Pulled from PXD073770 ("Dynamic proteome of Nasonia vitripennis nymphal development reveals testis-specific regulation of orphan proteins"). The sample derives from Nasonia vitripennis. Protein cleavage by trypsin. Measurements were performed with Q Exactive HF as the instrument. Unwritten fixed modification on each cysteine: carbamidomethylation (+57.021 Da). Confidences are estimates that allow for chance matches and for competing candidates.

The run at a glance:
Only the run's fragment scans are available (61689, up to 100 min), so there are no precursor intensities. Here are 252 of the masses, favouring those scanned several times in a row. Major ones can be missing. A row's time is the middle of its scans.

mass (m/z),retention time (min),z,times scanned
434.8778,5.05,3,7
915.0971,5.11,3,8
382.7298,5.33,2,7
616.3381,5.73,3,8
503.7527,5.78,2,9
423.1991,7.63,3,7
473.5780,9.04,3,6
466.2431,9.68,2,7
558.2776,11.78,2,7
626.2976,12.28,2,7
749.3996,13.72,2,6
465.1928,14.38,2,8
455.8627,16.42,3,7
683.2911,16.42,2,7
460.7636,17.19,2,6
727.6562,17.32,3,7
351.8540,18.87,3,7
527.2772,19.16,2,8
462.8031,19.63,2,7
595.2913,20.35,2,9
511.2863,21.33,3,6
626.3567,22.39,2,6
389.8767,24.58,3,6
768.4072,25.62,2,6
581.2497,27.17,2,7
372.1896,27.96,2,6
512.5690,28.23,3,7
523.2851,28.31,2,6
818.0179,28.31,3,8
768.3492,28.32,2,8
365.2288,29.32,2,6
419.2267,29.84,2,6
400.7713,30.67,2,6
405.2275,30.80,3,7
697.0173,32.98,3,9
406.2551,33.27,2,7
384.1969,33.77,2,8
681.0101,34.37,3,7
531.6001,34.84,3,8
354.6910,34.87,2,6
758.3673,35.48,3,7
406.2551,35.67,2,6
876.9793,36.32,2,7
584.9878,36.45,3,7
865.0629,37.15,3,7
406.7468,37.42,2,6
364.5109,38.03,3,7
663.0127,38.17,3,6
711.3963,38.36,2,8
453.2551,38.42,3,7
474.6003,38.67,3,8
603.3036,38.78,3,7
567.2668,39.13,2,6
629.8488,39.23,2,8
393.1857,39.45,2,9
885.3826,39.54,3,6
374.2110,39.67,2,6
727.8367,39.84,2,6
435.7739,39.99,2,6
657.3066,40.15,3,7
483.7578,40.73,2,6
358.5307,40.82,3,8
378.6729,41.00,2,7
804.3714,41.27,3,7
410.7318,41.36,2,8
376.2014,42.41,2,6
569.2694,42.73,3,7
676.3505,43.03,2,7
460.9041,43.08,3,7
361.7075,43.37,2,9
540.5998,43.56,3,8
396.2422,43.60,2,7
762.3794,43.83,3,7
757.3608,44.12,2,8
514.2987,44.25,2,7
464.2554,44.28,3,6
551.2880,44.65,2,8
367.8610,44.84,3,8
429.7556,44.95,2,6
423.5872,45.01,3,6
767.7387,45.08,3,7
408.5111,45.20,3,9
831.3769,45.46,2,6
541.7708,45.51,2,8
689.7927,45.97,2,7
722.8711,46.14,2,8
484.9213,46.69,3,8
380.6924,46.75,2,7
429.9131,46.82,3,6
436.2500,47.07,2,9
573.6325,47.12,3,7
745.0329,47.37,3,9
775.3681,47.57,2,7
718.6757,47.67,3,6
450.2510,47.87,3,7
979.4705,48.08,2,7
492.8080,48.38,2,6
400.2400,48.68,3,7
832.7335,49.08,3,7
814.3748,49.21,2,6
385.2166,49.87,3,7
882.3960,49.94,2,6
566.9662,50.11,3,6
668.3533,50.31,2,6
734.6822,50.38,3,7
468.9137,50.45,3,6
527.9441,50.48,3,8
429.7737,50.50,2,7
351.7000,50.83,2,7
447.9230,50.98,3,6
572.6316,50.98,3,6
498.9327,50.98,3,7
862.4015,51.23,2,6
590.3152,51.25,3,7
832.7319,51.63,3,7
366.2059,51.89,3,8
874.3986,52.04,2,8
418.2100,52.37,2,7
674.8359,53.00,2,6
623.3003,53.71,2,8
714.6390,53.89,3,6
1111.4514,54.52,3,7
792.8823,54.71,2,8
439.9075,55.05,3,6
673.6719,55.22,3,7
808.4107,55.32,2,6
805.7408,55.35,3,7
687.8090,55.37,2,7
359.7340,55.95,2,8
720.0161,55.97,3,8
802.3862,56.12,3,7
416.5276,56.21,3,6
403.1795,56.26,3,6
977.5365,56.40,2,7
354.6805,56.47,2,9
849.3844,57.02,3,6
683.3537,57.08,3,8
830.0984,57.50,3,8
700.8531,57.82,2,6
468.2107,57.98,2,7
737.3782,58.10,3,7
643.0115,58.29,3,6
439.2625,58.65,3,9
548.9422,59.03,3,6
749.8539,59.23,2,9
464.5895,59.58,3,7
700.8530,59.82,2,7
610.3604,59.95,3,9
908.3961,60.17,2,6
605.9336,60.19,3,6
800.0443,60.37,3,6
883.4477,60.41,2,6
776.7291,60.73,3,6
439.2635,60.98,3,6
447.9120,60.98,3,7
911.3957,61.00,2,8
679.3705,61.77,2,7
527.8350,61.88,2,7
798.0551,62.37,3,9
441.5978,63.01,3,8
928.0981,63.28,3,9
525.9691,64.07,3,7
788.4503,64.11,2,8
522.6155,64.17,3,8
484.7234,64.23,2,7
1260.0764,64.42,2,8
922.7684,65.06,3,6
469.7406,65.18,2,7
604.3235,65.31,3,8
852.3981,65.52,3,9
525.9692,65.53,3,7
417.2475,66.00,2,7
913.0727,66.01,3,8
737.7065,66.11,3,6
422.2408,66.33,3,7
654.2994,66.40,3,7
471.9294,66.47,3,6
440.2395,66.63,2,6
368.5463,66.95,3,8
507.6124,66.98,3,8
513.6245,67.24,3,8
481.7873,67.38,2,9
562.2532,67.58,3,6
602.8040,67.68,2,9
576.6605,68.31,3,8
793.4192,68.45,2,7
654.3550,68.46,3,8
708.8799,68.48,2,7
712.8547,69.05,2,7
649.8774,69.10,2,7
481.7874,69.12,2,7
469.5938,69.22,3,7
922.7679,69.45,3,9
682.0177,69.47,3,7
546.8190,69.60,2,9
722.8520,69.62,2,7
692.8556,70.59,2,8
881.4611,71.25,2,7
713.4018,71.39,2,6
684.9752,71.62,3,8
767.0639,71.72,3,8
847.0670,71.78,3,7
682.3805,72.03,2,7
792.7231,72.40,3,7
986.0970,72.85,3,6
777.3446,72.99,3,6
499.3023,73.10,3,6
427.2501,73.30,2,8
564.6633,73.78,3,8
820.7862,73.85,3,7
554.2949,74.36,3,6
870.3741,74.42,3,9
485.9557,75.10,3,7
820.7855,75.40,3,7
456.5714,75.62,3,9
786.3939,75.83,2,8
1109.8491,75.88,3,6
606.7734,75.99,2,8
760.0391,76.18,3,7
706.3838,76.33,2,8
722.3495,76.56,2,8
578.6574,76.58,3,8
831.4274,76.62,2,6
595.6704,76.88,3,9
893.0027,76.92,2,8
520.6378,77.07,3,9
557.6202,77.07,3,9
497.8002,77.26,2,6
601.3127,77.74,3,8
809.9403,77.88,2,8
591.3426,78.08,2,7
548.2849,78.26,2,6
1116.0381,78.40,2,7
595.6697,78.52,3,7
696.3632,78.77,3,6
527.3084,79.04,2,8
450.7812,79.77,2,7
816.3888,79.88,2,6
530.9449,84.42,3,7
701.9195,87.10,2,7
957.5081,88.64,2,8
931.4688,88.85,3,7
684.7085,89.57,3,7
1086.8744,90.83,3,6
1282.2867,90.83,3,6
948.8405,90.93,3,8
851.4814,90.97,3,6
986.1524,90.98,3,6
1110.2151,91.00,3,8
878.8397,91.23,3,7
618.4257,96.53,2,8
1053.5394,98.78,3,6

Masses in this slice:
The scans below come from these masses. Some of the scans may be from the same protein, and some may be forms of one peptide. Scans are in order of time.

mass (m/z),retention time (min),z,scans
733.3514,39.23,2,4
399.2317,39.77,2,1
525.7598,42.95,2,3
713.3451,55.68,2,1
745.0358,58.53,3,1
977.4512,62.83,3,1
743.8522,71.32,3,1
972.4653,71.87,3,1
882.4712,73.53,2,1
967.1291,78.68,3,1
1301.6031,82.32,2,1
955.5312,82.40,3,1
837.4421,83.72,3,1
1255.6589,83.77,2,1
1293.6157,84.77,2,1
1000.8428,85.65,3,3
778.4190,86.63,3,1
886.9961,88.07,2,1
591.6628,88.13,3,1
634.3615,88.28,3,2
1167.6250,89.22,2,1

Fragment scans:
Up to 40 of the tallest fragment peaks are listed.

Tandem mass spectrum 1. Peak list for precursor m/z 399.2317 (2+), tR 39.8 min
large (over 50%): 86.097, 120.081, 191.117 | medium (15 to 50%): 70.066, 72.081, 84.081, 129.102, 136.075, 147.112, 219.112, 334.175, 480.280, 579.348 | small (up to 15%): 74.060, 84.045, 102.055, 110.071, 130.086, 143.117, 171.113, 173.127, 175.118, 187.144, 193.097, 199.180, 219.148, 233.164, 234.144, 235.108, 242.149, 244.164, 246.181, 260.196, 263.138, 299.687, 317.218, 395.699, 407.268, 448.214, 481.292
Assignment: AFVYAVK
How sure: 95%
Source protein: Transmembrane 9 superfamily member (100120759, A0A7M7GEB5)
Marked peaks:
m/z 120.081: imm. F
m/z 191.117: a2
m/z 129.102: y1-H2O
m/z 72.081: imm. V
m/z 147.112: y1
m/z 219.112: b2
m/z 84.081: imm. K-NH3
m/z 579.348: y5
m/z 334.175: internal VYA
m/z 136.075: imm. Y
m/z 480.280: y4
m/z 130.086: y1-NH3
m/z 246.181: y2
m/z 317.218: y3
m/z 235.108: internal YA
m/z 263.138: internal VY
m/z 171.113: internal AV
m/z 143.117: internal AV-CO

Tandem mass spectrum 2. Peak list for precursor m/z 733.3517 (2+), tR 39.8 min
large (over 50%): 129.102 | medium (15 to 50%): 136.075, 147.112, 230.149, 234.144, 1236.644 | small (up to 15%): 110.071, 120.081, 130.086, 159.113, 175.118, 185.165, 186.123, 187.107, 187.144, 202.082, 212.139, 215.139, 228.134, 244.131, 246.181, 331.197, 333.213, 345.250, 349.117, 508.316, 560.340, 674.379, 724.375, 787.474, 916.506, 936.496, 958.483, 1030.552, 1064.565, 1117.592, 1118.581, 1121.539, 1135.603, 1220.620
Assignment: SGGM(ox)SNELNNIVSK
How sure: 99%
Source protein: ATP-citrate synthase (100119651, A0A7M7H182)
Marked peaks:
m/z 129.102: y1-H2O
m/z 147.112: y1
m/z 234.144: y2
m/z 333.213: y3
m/z 130.086: y1-NH3
m/z 202.082: b3
m/z 1117.592: y10
m/z 787.474: y7
m/z 674.379: y6
m/z 1030.552: y9
m/z 349.117: b4
m/z 916.506: y8
m/z 560.340: y5
Further peaks fit a co-eluting peptide: TKTAQEDLAYVVK (2+, m/z 733.40): b2 230.149, y2 246.181, b3 331.197, y3 345.250, y4 508.316, y8 936.496, b9 958.483, y9 1064.565, b10 1121.539, y10 1135.603, b11 1220.620, y11 1236.644

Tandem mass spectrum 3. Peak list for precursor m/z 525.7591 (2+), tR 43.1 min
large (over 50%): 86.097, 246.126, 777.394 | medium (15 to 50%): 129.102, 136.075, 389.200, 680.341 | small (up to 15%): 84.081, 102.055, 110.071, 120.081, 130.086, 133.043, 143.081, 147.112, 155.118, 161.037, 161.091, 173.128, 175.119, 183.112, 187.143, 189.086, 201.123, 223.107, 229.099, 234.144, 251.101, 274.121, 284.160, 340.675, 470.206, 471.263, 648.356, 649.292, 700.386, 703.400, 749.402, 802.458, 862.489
Assignment: CLPPIYCK
How sure: 99%
Source protein: ATP-citrate synthase (100119651, A0A7M7H182)
Marked peaks:
m/z 246.126: a2
m/z 777.394: y6
m/z 86.097: imm. L/I
m/z 389.200: y6^2
m/z 129.102: y1-H2O
m/z 680.341: y5
m/z 136.075: imm. Y
m/z 274.121: b2
m/z 84.081: imm. K-NH3
m/z 147.112: y1
m/z 133.043: a1
m/z 340.675: y5^2
m/z 470.206: y3
m/z 130.086: y1-NH3

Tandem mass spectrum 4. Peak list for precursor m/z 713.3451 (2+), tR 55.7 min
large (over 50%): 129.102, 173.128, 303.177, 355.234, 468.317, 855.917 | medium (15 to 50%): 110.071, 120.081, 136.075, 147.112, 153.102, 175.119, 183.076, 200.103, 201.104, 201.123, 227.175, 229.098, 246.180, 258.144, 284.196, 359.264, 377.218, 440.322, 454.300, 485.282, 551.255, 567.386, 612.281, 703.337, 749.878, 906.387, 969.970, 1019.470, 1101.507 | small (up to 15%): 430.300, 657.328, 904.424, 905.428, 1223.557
Assignment: SIGFIGHYMDQR isolated at M+2
How sure: 99%
Source protein: ATP-citrate synthase (100119651, A0A7M7H182)
Marked peaks:
m/z 303.177: y2
m/z 173.128: a2
m/z 906.387: y7
m/z 258.144: b3
m/z 201.123: b2
m/z 120.081: imm. F
m/z 136.075: imm. Y
m/z 110.071: imm. H
m/z 175.119: y1
m/z 703.337: precursor-H2O^2
m/z 1019.470: y8
m/z 612.281: y10^2
m/z 1223.557: y10

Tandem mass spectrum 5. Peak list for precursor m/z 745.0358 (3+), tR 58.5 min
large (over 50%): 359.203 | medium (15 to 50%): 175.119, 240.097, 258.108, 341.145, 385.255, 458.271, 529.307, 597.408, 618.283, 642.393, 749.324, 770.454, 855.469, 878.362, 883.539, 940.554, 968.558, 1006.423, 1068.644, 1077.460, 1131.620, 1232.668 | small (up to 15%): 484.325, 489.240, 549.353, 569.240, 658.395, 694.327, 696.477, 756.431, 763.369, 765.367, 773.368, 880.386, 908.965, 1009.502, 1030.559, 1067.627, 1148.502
Assignment: ESAESSESDDKTDGVVLVLPR
How sure: 90%
Source protein: Icarapin-like protein (A0A7M7Q3B6)
Marked peaks:
m/z 385.255: y3
m/z 175.119: y1
m/z 597.408: y5
m/z 1068.644: y10
m/z 696.477: y6
m/z 908.965: y17^2
m/z 484.325: y4
Further peaks fit a co-eluting peptide: STAKPGLTLSQAAQEMEEANR (3+, m/z 744.70): y4 489.240, y5 618.283, y6 749.324, y7 878.362, y8 1006.423, y9 1077.460, y10 1148.502

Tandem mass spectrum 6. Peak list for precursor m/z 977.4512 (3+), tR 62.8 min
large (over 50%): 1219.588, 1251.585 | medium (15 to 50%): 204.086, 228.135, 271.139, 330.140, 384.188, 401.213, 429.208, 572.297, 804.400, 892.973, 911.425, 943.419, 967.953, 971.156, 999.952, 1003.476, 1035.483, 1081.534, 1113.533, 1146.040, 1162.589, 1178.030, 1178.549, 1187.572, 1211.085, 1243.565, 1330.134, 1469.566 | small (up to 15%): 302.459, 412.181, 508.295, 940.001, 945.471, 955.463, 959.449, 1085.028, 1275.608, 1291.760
Assignment: ASNGVFEGVAIGGDRYPGTTFM(ox)DHIM(ox)R
How sure: 90%
Source protein: ATP-citrate synthase (100119651, A0A7M7H182)
Marked peaks:
m/z 1219.588: y22-CH4SO^2
m/z 1251.585: y22^2
m/z 943.419: y16^2
m/z 1113.533: y20^2
m/z 1003.476: y18-CH4SO^2
m/z 330.140: b4
m/z 1035.483: y18^2
m/z 572.297: y4
m/z 911.425: y16-CH4SO^2
m/z 401.213: a5
m/z 1178.030: y21^2
m/z 1146.040: y21-CH4SO^2
m/z 999.952: y17^2
m/z 228.135: internal GVA
m/z 271.139: internal NGV
m/z 429.208: b5
m/z 1085.028: y19^2
m/z 508.295: y4-CH4SO
m/z 412.181: b5-NH3

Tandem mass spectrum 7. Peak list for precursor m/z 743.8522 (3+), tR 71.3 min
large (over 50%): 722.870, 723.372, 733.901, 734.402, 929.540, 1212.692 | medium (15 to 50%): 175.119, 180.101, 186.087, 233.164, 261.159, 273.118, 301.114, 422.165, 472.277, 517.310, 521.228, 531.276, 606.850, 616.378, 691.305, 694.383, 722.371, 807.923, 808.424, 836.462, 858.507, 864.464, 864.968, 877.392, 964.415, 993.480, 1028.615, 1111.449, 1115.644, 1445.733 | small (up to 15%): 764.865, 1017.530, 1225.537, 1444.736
Assignment: none found
Seems to contain ions of: QGSPSVALEVASLAR (2+, m/z 742.91): y1 175.119, b2 186.087, b3 273.118, y5 517.310, y6 616.378, y8 858.507, y9 929.540, y10 1028.615, y11 1115.644, y12 1212.692

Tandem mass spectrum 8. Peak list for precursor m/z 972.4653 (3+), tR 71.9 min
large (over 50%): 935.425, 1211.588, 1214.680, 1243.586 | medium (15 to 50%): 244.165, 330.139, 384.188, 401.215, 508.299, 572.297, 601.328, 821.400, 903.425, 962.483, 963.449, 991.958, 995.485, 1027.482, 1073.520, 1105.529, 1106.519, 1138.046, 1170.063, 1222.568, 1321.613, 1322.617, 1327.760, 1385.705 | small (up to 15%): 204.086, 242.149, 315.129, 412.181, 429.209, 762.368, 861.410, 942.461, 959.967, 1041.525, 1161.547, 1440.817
Assignment: ASNGVFEGVAIGGDRYPGTTFMDHIM(ox)R isolated at M+1
How sure: 85%
Source protein: ATP-citrate synthase (100119651, A0A7M7H182)
Marked peaks:
m/z 1243.586: y22^2
m/z 1211.588: y22-CH4SO^2
m/z 935.425: y16^2
m/z 1027.482: y18^2
m/z 1105.529: y20^2
m/z 572.297: y4
m/z 1170.063: y21^2
m/z 330.139: b4
m/z 995.485: y18-CH4SO^2
m/z 401.215: a5
m/z 1322.617: y11 M+1
m/z 991.958: y17^2
m/z 1138.046: y21-CH4SO^2
m/z 1321.613: y11
m/z 508.299: y4-CH4SO
m/z 903.425: y16-CH4SO^2
m/z 1161.547: y21-NH3^2
m/z 242.149: internal AIG
m/z 959.967: y17-CH4SO^2
m/z 861.410: b9
m/z 429.209: b5
m/z 412.181: b5-NH3

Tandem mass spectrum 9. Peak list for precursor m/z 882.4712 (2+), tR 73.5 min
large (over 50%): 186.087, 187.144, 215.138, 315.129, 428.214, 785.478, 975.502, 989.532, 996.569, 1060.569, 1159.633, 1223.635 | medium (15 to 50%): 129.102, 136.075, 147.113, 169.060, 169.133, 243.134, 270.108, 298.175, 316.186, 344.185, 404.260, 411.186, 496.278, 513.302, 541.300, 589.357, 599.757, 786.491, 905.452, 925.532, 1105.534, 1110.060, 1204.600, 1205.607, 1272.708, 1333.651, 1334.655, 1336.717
Assignment: GQELLYAGM(ox)PVTEVLK
How sure: 90%
Source protein: ATP-citrate synthase (100119651, A0A7M7H182)
Marked peaks:
m/z 1223.635: y11
m/z 315.129: b3
m/z 989.532: y9
m/z 1060.569: y10
m/z 186.087: b2
m/z 785.478: y7
m/z 1159.633: y11-CH4SO
m/z 428.214: b4
m/z 996.569: y10-CH4SO
m/z 129.102: y1-H2O
m/z 925.532: y9-CH4SO
m/z 1336.717: y12
m/z 136.075: imm. Y
m/z 243.134: internal EL
m/z 298.175: internal PVT
m/z 147.113: y1
m/z 541.300: b5
m/z 411.186: b4-NH3
m/z 589.357: y5
m/z 169.060: b2-NH3
m/z 513.302: a5
Further peaks fit a co-eluting peptide: TITLEVEASDTIENVK (2+, m/z 881.46): b2 215.138, b3 316.186, y8 905.452, y10 1105.534, y11 1204.600, y12 1333.651

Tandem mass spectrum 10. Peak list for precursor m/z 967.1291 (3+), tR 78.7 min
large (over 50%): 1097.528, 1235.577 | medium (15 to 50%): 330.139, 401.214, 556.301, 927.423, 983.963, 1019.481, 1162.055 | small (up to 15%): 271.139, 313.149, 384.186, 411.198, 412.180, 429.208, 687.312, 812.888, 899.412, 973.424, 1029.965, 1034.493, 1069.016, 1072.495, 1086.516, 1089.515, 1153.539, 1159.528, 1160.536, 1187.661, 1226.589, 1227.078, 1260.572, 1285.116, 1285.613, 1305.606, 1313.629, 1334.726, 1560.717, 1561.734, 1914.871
Assignment: ASNGVFEGVAIGGDRYPGTTFMDHIMR isolated at M+1
How sure: 90%
Source protein: ATP-citrate synthase (100119651, A0A7M7H182)
Marked peaks:
m/z 1235.577: y22^2
m/z 1097.528: y20^2
m/z 556.301: y4
m/z 1019.481: y18^2
m/z 927.423: y16^2
m/z 1162.055: y21^2
m/z 330.139: b4
m/z 983.963: y17^2
m/z 401.214: a5
m/z 1285.613: y23^2 M+1
m/z 812.888: y13^2
m/z 1313.629: y24^2
m/z 1227.078: y22-NH3^2
m/z 412.180: b5-NH3
m/z 1305.606: y11
m/z 1069.016: y19^2
m/z 1153.539: y21-NH3^2
m/z 271.139: internal NGV
m/z 1285.116: y23^2
m/z 429.208: b5
m/z 411.198: b5-H2O
m/z 687.312: b7-H2O

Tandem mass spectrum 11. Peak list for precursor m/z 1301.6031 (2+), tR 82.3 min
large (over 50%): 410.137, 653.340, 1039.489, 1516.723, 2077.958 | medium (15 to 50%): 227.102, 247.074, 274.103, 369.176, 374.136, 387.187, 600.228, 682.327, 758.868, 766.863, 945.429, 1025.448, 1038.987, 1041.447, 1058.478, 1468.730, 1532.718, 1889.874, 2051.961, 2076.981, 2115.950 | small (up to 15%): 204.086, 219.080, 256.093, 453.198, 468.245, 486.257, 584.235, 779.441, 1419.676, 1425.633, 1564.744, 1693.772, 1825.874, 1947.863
Assignment: DGTIVPEPEM(ox)PPPTVPMDYSWAR isolated at M+1
How sure: 85%
Source protein: ATP-citrate synthase (100119651, A0A7M7H182)
Marked peaks:
m/z 410.137: internal MDY
m/z 1516.723: y13
m/z 2115.950: y18
m/z 1025.448: y8
m/z 387.187: b4
m/z 369.176: b4-H2O
m/z 2051.961: y18-CH4SO
m/z 1058.478: y18^2
m/z 945.429: y16^2
m/z 274.103: b3
m/z 758.868: y13^2
m/z 682.327: y5
m/z 600.228: internal PEPEM(ox)
m/z 374.136: internal PEM(ox)
m/z 486.257: b5
m/z 256.093: b3-H2O
m/z 1419.676: y12
m/z 468.245: b5-H2O
m/z 453.198: internal PEPE

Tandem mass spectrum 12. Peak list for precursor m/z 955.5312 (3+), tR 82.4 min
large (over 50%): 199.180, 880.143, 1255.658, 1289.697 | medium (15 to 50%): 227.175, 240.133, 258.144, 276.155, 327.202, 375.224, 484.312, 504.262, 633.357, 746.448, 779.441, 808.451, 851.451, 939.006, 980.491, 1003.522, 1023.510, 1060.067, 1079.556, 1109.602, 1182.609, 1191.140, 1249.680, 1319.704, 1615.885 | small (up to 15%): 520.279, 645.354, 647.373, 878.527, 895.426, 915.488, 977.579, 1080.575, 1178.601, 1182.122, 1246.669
Assignment: LIKEYVLENFPTKPLVEYALEVEK
How sure: 99%
Source protein: ATP-citrate synthase (100119651, A0A7M7H182)
Marked peaks:
m/z 1289.697: y11
m/z 1255.658: y21^2
m/z 199.180: a2
m/z 880.143: y22^3
m/z 1191.140: y20^2
m/z 779.441: b13-H2O^2
m/z 1060.067: y18^2
m/z 1615.885: y14
m/z 484.312: b4
m/z 1109.602: y19^2
m/z 327.202: internal PTK
m/z 1319.704: y22^2
m/z 980.491: y8
m/z 808.451: y14^2
m/z 227.175: b2
m/z 1003.522: y17^2
m/z 258.144: y2-H2O
m/z 1079.556: y9
m/z 375.224: y3
m/z 1249.680: b10
m/z 746.448: b6
m/z 504.262: y4
m/z 939.006: y16^2
m/z 276.155: y2
m/z 851.451: y7
m/z 1182.609: y20-NH3^2
m/z 520.279: internal KEYV
m/z 645.354: y11^2
m/z 1080.575: b18-NH3^2
m/z 647.373: b5
m/z 1182.122: y20-H2O^2

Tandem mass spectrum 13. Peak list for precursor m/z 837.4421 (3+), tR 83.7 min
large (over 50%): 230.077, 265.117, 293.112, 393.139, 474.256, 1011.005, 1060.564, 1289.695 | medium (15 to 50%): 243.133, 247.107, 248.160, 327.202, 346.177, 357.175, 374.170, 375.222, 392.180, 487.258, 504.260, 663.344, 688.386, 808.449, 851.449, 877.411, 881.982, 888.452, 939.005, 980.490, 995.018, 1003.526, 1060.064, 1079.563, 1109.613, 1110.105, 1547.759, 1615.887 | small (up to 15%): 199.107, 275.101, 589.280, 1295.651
Relative to scan 12, the neutral mass is about 354.27 Da lighter. Shared peaks include that scan's y8, y9, y11, y14, y14^2, y16^2, y17^2 and y18^2. Moved by the same mass: that scan's b5 to 293.112 (b2 here), b6 to 392.180 (b3 here).
Assignment: EYVLENFPTKPLVEYALEVEK
How sure: 99%
Source protein: ATP-citrate synthase (100119651, A0A7M7H182)
Marked peaks:
m/z 1289.695: y11
m/z 265.117: a2
m/z 293.112: b2
m/z 1060.564: y18^2 M+1
m/z 327.202: internal PTK
m/z 808.449: y14^2
m/z 1060.064: y18^2
m/z 374.170: b3-H2O
m/z 1003.526: y17^2
m/z 980.490: y8
m/z 392.180: b3
m/z 851.449: y7
m/z 1615.887: y14
m/z 939.005: y16^2
m/z 243.133: internal LE
m/z 688.386: y6
m/z 1079.563: y9
m/z 881.982: y15^2
m/z 357.175: internal LEN
m/z 487.258: b4-H2O
m/z 995.018: b17-H2O^2
m/z 504.260: y4
m/z 346.177: internal FPT
m/z 877.411: b7-H2O
m/z 375.222: y3
m/z 275.101: b2-H2O
m/z 199.107: internal PT
Further peaks fit a co-eluting peptide: DNYVPEVSALEHDIIEVDPETK (3+, m/z 838.08): b2 230.077, y2 248.160, b3 393.139, y4 474.256, y5 589.280, y11 1295.651

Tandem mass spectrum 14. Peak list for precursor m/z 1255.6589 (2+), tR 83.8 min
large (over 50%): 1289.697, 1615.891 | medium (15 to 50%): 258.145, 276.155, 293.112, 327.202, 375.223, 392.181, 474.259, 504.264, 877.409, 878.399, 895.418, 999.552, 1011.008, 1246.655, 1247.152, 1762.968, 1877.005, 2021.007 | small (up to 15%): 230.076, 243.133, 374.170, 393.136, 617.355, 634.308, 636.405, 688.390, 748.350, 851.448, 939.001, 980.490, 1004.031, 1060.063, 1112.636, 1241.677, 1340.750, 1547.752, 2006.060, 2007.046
The same neutral mass as scan 13, in a different charge state and at about the same time. Shared peaks include scan 13's y4, y6, y7, y8, y11, y14, y16^2 and y18^2.
Assignment: EYVLENFPTKPLVEYALEVEK
How sure: 99%
Source protein: ATP-citrate synthase (100119651, A0A7M7H182)
Marked peaks:
m/z 1615.891: y14
m/z 1289.697: y11
m/z 392.181: b3
m/z 895.418: b7
m/z 1247.152: precursor-NH3^2
m/z 293.112: b2
m/z 375.223: y3
m/z 504.264: y4
m/z 1246.655: precursor-H2O^2
m/z 1877.005: y16
m/z 327.202: internal PTK
m/z 276.155: y2
m/z 878.399: b7-NH3
m/z 1762.968: y15
m/z 877.409: b7-H2O
m/z 258.145: y2-H2O
m/z 1060.063: y18^2
m/z 851.448: y7
m/z 617.355: y5
m/z 2007.046: b17
m/z 939.001: y16^2
m/z 634.308: b5
m/z 748.350: b6
m/z 243.133: internal LE
m/z 980.490: y8
m/z 374.170: b3-H2O
m/z 688.390: y6
m/z 1004.031: b17^2
m/z 2006.060: y17
m/z 636.405: internal PTKPLV

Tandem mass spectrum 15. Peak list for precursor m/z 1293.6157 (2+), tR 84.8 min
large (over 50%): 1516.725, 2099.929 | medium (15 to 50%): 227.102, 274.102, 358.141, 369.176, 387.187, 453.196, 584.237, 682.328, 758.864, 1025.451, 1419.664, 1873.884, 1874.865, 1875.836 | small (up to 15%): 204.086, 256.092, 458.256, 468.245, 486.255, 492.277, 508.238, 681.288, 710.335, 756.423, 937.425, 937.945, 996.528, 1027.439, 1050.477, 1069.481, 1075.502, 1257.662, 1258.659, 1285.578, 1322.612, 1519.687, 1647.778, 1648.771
Assignment: DGTIVPEPEMPPPTVPMDYSWAR isolated at M+1
How sure: 90%
Source protein: ATP-citrate synthase (100119651, A0A7M7H182)
Marked peaks:
m/z 1516.725: y13
m/z 2099.929: y18
m/z 758.864: y13^2
m/z 1025.451: y8
m/z 369.176: b4-H2O
m/z 387.187: b4
m/z 584.237: internal PEPEM
m/z 1419.664: y12
m/z 358.141: internal PEM
m/z 274.102: b3
m/z 682.328: y5
m/z 227.102: internal PE
m/z 453.196: internal PEPE
m/z 486.255: b5
m/z 1648.771: y14 M+1
m/z 1322.612: y11
m/z 256.092: b3-H2O
m/z 1647.778: y14
m/z 468.245: b5-H2O
m/z 1050.477: y18^2
m/z 710.335: y12^2
m/z 937.425: y16^2
m/z 1069.481: b10
m/z 681.288: internal PEPEMP
m/z 458.256: a5
m/z 492.277: internal PPPTV

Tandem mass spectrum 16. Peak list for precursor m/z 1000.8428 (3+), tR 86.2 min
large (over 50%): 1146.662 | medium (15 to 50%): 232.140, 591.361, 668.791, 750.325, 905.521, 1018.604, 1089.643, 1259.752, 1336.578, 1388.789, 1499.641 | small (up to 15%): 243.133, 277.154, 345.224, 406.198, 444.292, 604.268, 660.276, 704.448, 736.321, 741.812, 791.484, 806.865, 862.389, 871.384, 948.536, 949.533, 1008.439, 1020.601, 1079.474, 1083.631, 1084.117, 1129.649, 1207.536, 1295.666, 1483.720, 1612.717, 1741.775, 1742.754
Assignment: NSGSFTREEAQEYIEIGAINSLFVLGR
How sure: 99%
Source protein: ATP-citrate synthase (100119651, A0A7M7H182)
Marked peaks:
m/z 1146.662: y11
m/z 905.521: y8
m/z 668.791: b12^2
m/z 1018.604: y9
m/z 1089.643: y10
m/z 1388.789: y13
m/z 1259.752: y12
m/z 1336.578: b12
m/z 750.325: b13^2
m/z 1499.641: b13
m/z 232.140: y2
m/z 591.361: y5
m/z 1207.536: b11
m/z 1079.474: b10
m/z 345.224: y3
m/z 791.484: y7
m/z 871.384: b15^2
m/z 1612.717: b14
m/z 1008.439: b9
m/z 1741.775: b15
m/z 444.292: y4
m/z 704.448: y6
m/z 604.268: b11^2
m/z 741.812: b13-NH3^2
m/z 862.389: b15-H2O^2
m/z 806.865: b14^2
m/z 660.276: b12-NH3^2
m/z 406.198: internal EYI
m/z 243.133: internal IE
m/z 277.154: internal YI

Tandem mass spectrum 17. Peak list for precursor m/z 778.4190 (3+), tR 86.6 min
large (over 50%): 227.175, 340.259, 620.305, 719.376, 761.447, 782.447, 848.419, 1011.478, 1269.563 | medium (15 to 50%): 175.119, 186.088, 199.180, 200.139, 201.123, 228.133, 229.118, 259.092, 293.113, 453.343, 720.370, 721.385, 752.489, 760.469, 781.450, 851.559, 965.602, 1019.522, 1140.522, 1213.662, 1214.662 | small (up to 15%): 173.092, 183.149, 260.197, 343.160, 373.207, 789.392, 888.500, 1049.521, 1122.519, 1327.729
Assignment: LIILLGEVGGVEEYEVCEALK
How sure: 99%
Source protein: ATP-citrate synthase (100119651, A0A7M7H182)
Marked peaks:
m/z 340.259: b3
m/z 848.419: y7
m/z 227.175: b2
m/z 719.376: y6
m/z 1011.478: y8
m/z 620.305: y5
m/z 1269.563: y10
m/z 199.180: a2
m/z 453.343: b4
m/z 1140.522: y9
m/z 201.123: internal EV-CO
m/z 965.602: b10
m/z 229.118: internal EV
m/z 293.113: internal EY
m/z 259.092: internal EE
m/z 851.559: b8
m/z 752.489: b7
m/z 260.197: y2
m/z 1122.519: y9-H2O
m/z 343.160: internal GEVG

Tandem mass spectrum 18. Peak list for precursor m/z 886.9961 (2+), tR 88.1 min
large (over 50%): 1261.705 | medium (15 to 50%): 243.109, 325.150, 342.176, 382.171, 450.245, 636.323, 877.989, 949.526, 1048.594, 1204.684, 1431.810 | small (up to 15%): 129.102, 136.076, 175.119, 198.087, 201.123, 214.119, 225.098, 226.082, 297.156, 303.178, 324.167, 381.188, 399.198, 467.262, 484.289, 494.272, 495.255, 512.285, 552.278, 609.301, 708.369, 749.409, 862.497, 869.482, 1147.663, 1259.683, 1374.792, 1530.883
Assignment: QNVGIGGVVSLLWFQR
How sure: 99%
Source protein: ATP-citrate synthase (100119651, A0A7M7H182)
Marked peaks:
m/z 1261.705: y11
m/z 1431.810: y13
m/z 1048.594: y8
m/z 382.171: b4-NH3
m/z 949.526: y7
m/z 243.109: b2
m/z 877.989: precursor-H2O^2
m/z 1204.684: y10
m/z 636.323: y4
m/z 325.150: b3-NH3
m/z 450.245: y3
m/z 342.176: b3
m/z 1530.883: y14
m/z 399.198: b4
m/z 225.098: b2-H2O
m/z 1374.792: y12
m/z 749.409: y5
m/z 175.119: y1
m/z 495.255: b5-NH3
m/z 226.082: b2-NH3
m/z 324.167: b3-H2O
m/z 381.188: b4-H2O
m/z 1147.663: y9
m/z 201.123: internal SL
m/z 609.301: b7-NH3
m/z 512.285: b5
m/z 862.497: y6
m/z 552.278: b6-NH3
m/z 708.369: b8-NH3
m/z 484.289: a5
m/z 303.178: y2
m/z 214.119: internal NV
m/z 494.272: b5-H2O

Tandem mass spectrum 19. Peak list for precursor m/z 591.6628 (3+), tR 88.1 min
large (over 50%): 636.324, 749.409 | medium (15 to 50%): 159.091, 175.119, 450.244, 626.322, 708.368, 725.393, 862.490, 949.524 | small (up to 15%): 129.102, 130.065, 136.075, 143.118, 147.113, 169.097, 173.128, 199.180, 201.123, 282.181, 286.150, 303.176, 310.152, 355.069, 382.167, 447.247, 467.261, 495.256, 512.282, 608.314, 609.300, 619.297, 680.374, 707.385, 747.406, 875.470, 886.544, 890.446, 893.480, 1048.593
Same neutral mass as scan 18, at another charge and at about the same time. Shared peaks include scan 18's y1, y2, y3, y4, y5, y6, y7 and y8.
Assignment: QNVGIGGVVSLLWFQR
How sure: 99%
Source protein: ATP-citrate synthase (100119651, A0A7M7H182)
Marked peaks:
m/z 636.324: y4
m/z 749.409: y5
m/z 949.524: y7
m/z 450.244: y3
m/z 159.091: imm. W
m/z 175.119: y1
m/z 725.393: b8
m/z 862.490: y6
m/z 708.368: b8-NH3
m/z 626.322: b7
m/z 893.480: b10-H2O
m/z 609.300: b7-NH3
m/z 201.123: internal SL
m/z 303.176: y2
m/z 382.167: b4-NH3
m/z 707.385: b8-H2O
m/z 495.256: b5-NH3
m/z 173.128: internal SL-CO
m/z 1048.593: y8
m/z 286.150: y2-NH3
m/z 512.282: b5
m/z 619.297: y4-NH3
m/z 608.314: b7-H2O
m/z 310.152: y4-NH3^2

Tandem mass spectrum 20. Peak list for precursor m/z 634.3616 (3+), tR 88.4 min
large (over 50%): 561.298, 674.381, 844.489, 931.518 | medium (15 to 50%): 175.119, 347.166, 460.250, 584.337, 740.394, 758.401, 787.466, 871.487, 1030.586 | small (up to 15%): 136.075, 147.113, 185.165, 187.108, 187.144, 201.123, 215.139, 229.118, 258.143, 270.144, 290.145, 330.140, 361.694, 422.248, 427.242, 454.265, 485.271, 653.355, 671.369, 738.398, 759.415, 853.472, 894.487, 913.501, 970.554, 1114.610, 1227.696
Assignment: AGKDLVSSLVSGLLTIGDR
How sure: 99%
Source protein: ATP-citrate synthase (100119651, A0A7M7H182)
Marked peaks:
m/z 931.518: y9
m/z 561.298: y5
m/z 674.381: y6
m/z 844.489: y8
m/z 871.487: b9
m/z 460.250: y4
m/z 758.401: b8
m/z 347.166: y3
m/z 175.119: y1
m/z 1030.586: y10
m/z 740.394: b8-H2O
m/z 584.337: b6
m/z 787.466: y7
m/z 1114.610: b12
m/z 258.143: internal SGL
m/z 970.554: b10
m/z 853.472: b9-H2O
m/z 187.144: internal LT-CO
m/z 671.369: b7
m/z 485.271: b5
m/z 913.501: y9-H2O
m/z 215.139: internal LT
m/z 187.108: internal VS
m/z 290.145: y2
m/z 201.123: internal SL
m/z 1227.696: b13
m/z 229.118: internal DL
m/z 427.242: b9-H2O^2
m/z 653.355: b7-H2O
m/z 330.140: y3-NH3

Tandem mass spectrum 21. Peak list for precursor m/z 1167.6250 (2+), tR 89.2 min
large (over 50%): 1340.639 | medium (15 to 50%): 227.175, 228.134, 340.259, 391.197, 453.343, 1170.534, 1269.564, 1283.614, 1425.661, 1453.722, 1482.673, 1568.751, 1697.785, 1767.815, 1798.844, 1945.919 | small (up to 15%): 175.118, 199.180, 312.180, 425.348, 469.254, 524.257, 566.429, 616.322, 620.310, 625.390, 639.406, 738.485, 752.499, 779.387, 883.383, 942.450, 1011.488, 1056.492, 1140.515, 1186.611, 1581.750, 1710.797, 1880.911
Assignment: LIILLGEVGGVEEYEVCEALK isolated at M+1
How sure: 99%
Source protein: ATP-citrate synthase (100119651, A0A7M7H182)
Marked peaks:
m/z 340.259: b3
m/z 1482.673: y13
m/z 453.343: b4
m/z 1767.815: y16
m/z 227.175: b2
m/z 1269.564: y10
m/z 1425.661: y12
m/z 620.310: y5
m/z 1581.750: y14
m/z 199.180: a2
m/z 1140.515: y9
m/z 752.499: b7
m/z 1710.797: y15
m/z 425.348: a4
m/z 1011.488: y8
m/z 1880.911: y17
m/z 566.429: b5

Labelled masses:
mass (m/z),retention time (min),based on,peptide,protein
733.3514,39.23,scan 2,SGGM(ox)SNELNNIVSK,ATP-citrate synthase (A0A7M7H182)
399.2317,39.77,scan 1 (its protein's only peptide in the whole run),AFVYAVK,Transmembrane 9 superfamily member (A0A7M7GEB5) (rests on one peptide)
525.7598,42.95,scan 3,CLPPIYCK,ATP-citrate synthase (A0A7M7H182)
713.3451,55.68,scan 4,SIGFIGHYMDQR isolated at M+2,ATP-citrate synthase (A0A7M7H182)
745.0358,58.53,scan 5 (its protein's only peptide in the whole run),ESAESSESDDKTDGVVLVLPR,Icarapin-like protein (A0A7M7Q3B6) (rests on one peptide)
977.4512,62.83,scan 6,ASNGVFEGVAIGGDRYPGTTFM(ox)DHIM(ox)R,ATP-citrate synthase (A0A7M7H182)
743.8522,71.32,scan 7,unknown,-
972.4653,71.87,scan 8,ASNGVFEGVAIGGDRYPGTTFMDHIM(ox)R isolated at M+1,ATP-citrate synthase (A0A7M7H182)
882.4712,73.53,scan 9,GQELLYAGM(ox)PVTEVLK,ATP-citrate synthase (A0A7M7H182)
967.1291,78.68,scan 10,ASNGVFEGVAIGGDRYPGTTFMDHIMR isolated at M+1,ATP-citrate synthase (A0A7M7H182)
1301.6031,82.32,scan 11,DGTIVPEPEM(ox)PPPTVPMDYSWAR isolated at M+1,ATP-citrate synthase (A0A7M7H182)
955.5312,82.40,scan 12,LIKEYVLENFPTKPLVEYALEVEK,ATP-citrate synthase (A0A7M7H182)
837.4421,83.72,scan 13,EYVLENFPTKPLVEYALEVEK,ATP-citrate synthase (A0A7M7H182)
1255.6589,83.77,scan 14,EYVLENFPTKPLVEYALEVEK,ATP-citrate synthase (A0A7M7H182)
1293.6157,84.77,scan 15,DGTIVPEPEMPPPTVPMDYSWAR isolated at M+1,ATP-citrate synthase (A0A7M7H182)
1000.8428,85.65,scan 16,NSGSFTREEAQEYIEIGAINSLFVLGR,ATP-citrate synthase (A0A7M7H182)
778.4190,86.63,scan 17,LIILLGEVGGVEEYEVCEALK,ATP-citrate synthase (A0A7M7H182)
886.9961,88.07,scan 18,QNVGIGGVVSLLWFQR,ATP-citrate synthase (A0A7M7H182)
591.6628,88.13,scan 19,QNVGIGGVVSLLWFQR,ATP-citrate synthase (A0A7M7H182)
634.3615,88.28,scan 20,AGKDLVSSLVSGLLTIGDR,ATP-citrate synthase (A0A7M7H182)
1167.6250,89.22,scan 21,LIILLGEVGGVEEYEVCEALK isolated at M+1,ATP-citrate synthase (A0A7M7H182)

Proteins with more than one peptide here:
- Scans 2, 3, 4, 6, 8, 9, 10, 11, 12, 13, 14, 15, 16, 17, 18, 19, 20 and 21: 12 peptides of ATP-citrate synthase (100119651, A0A7M7H182). These scans cover residues 650-690, 699-719, 794-816, 836-875, 903-921, 976-999 and 1026-1064 of its 1087 residues.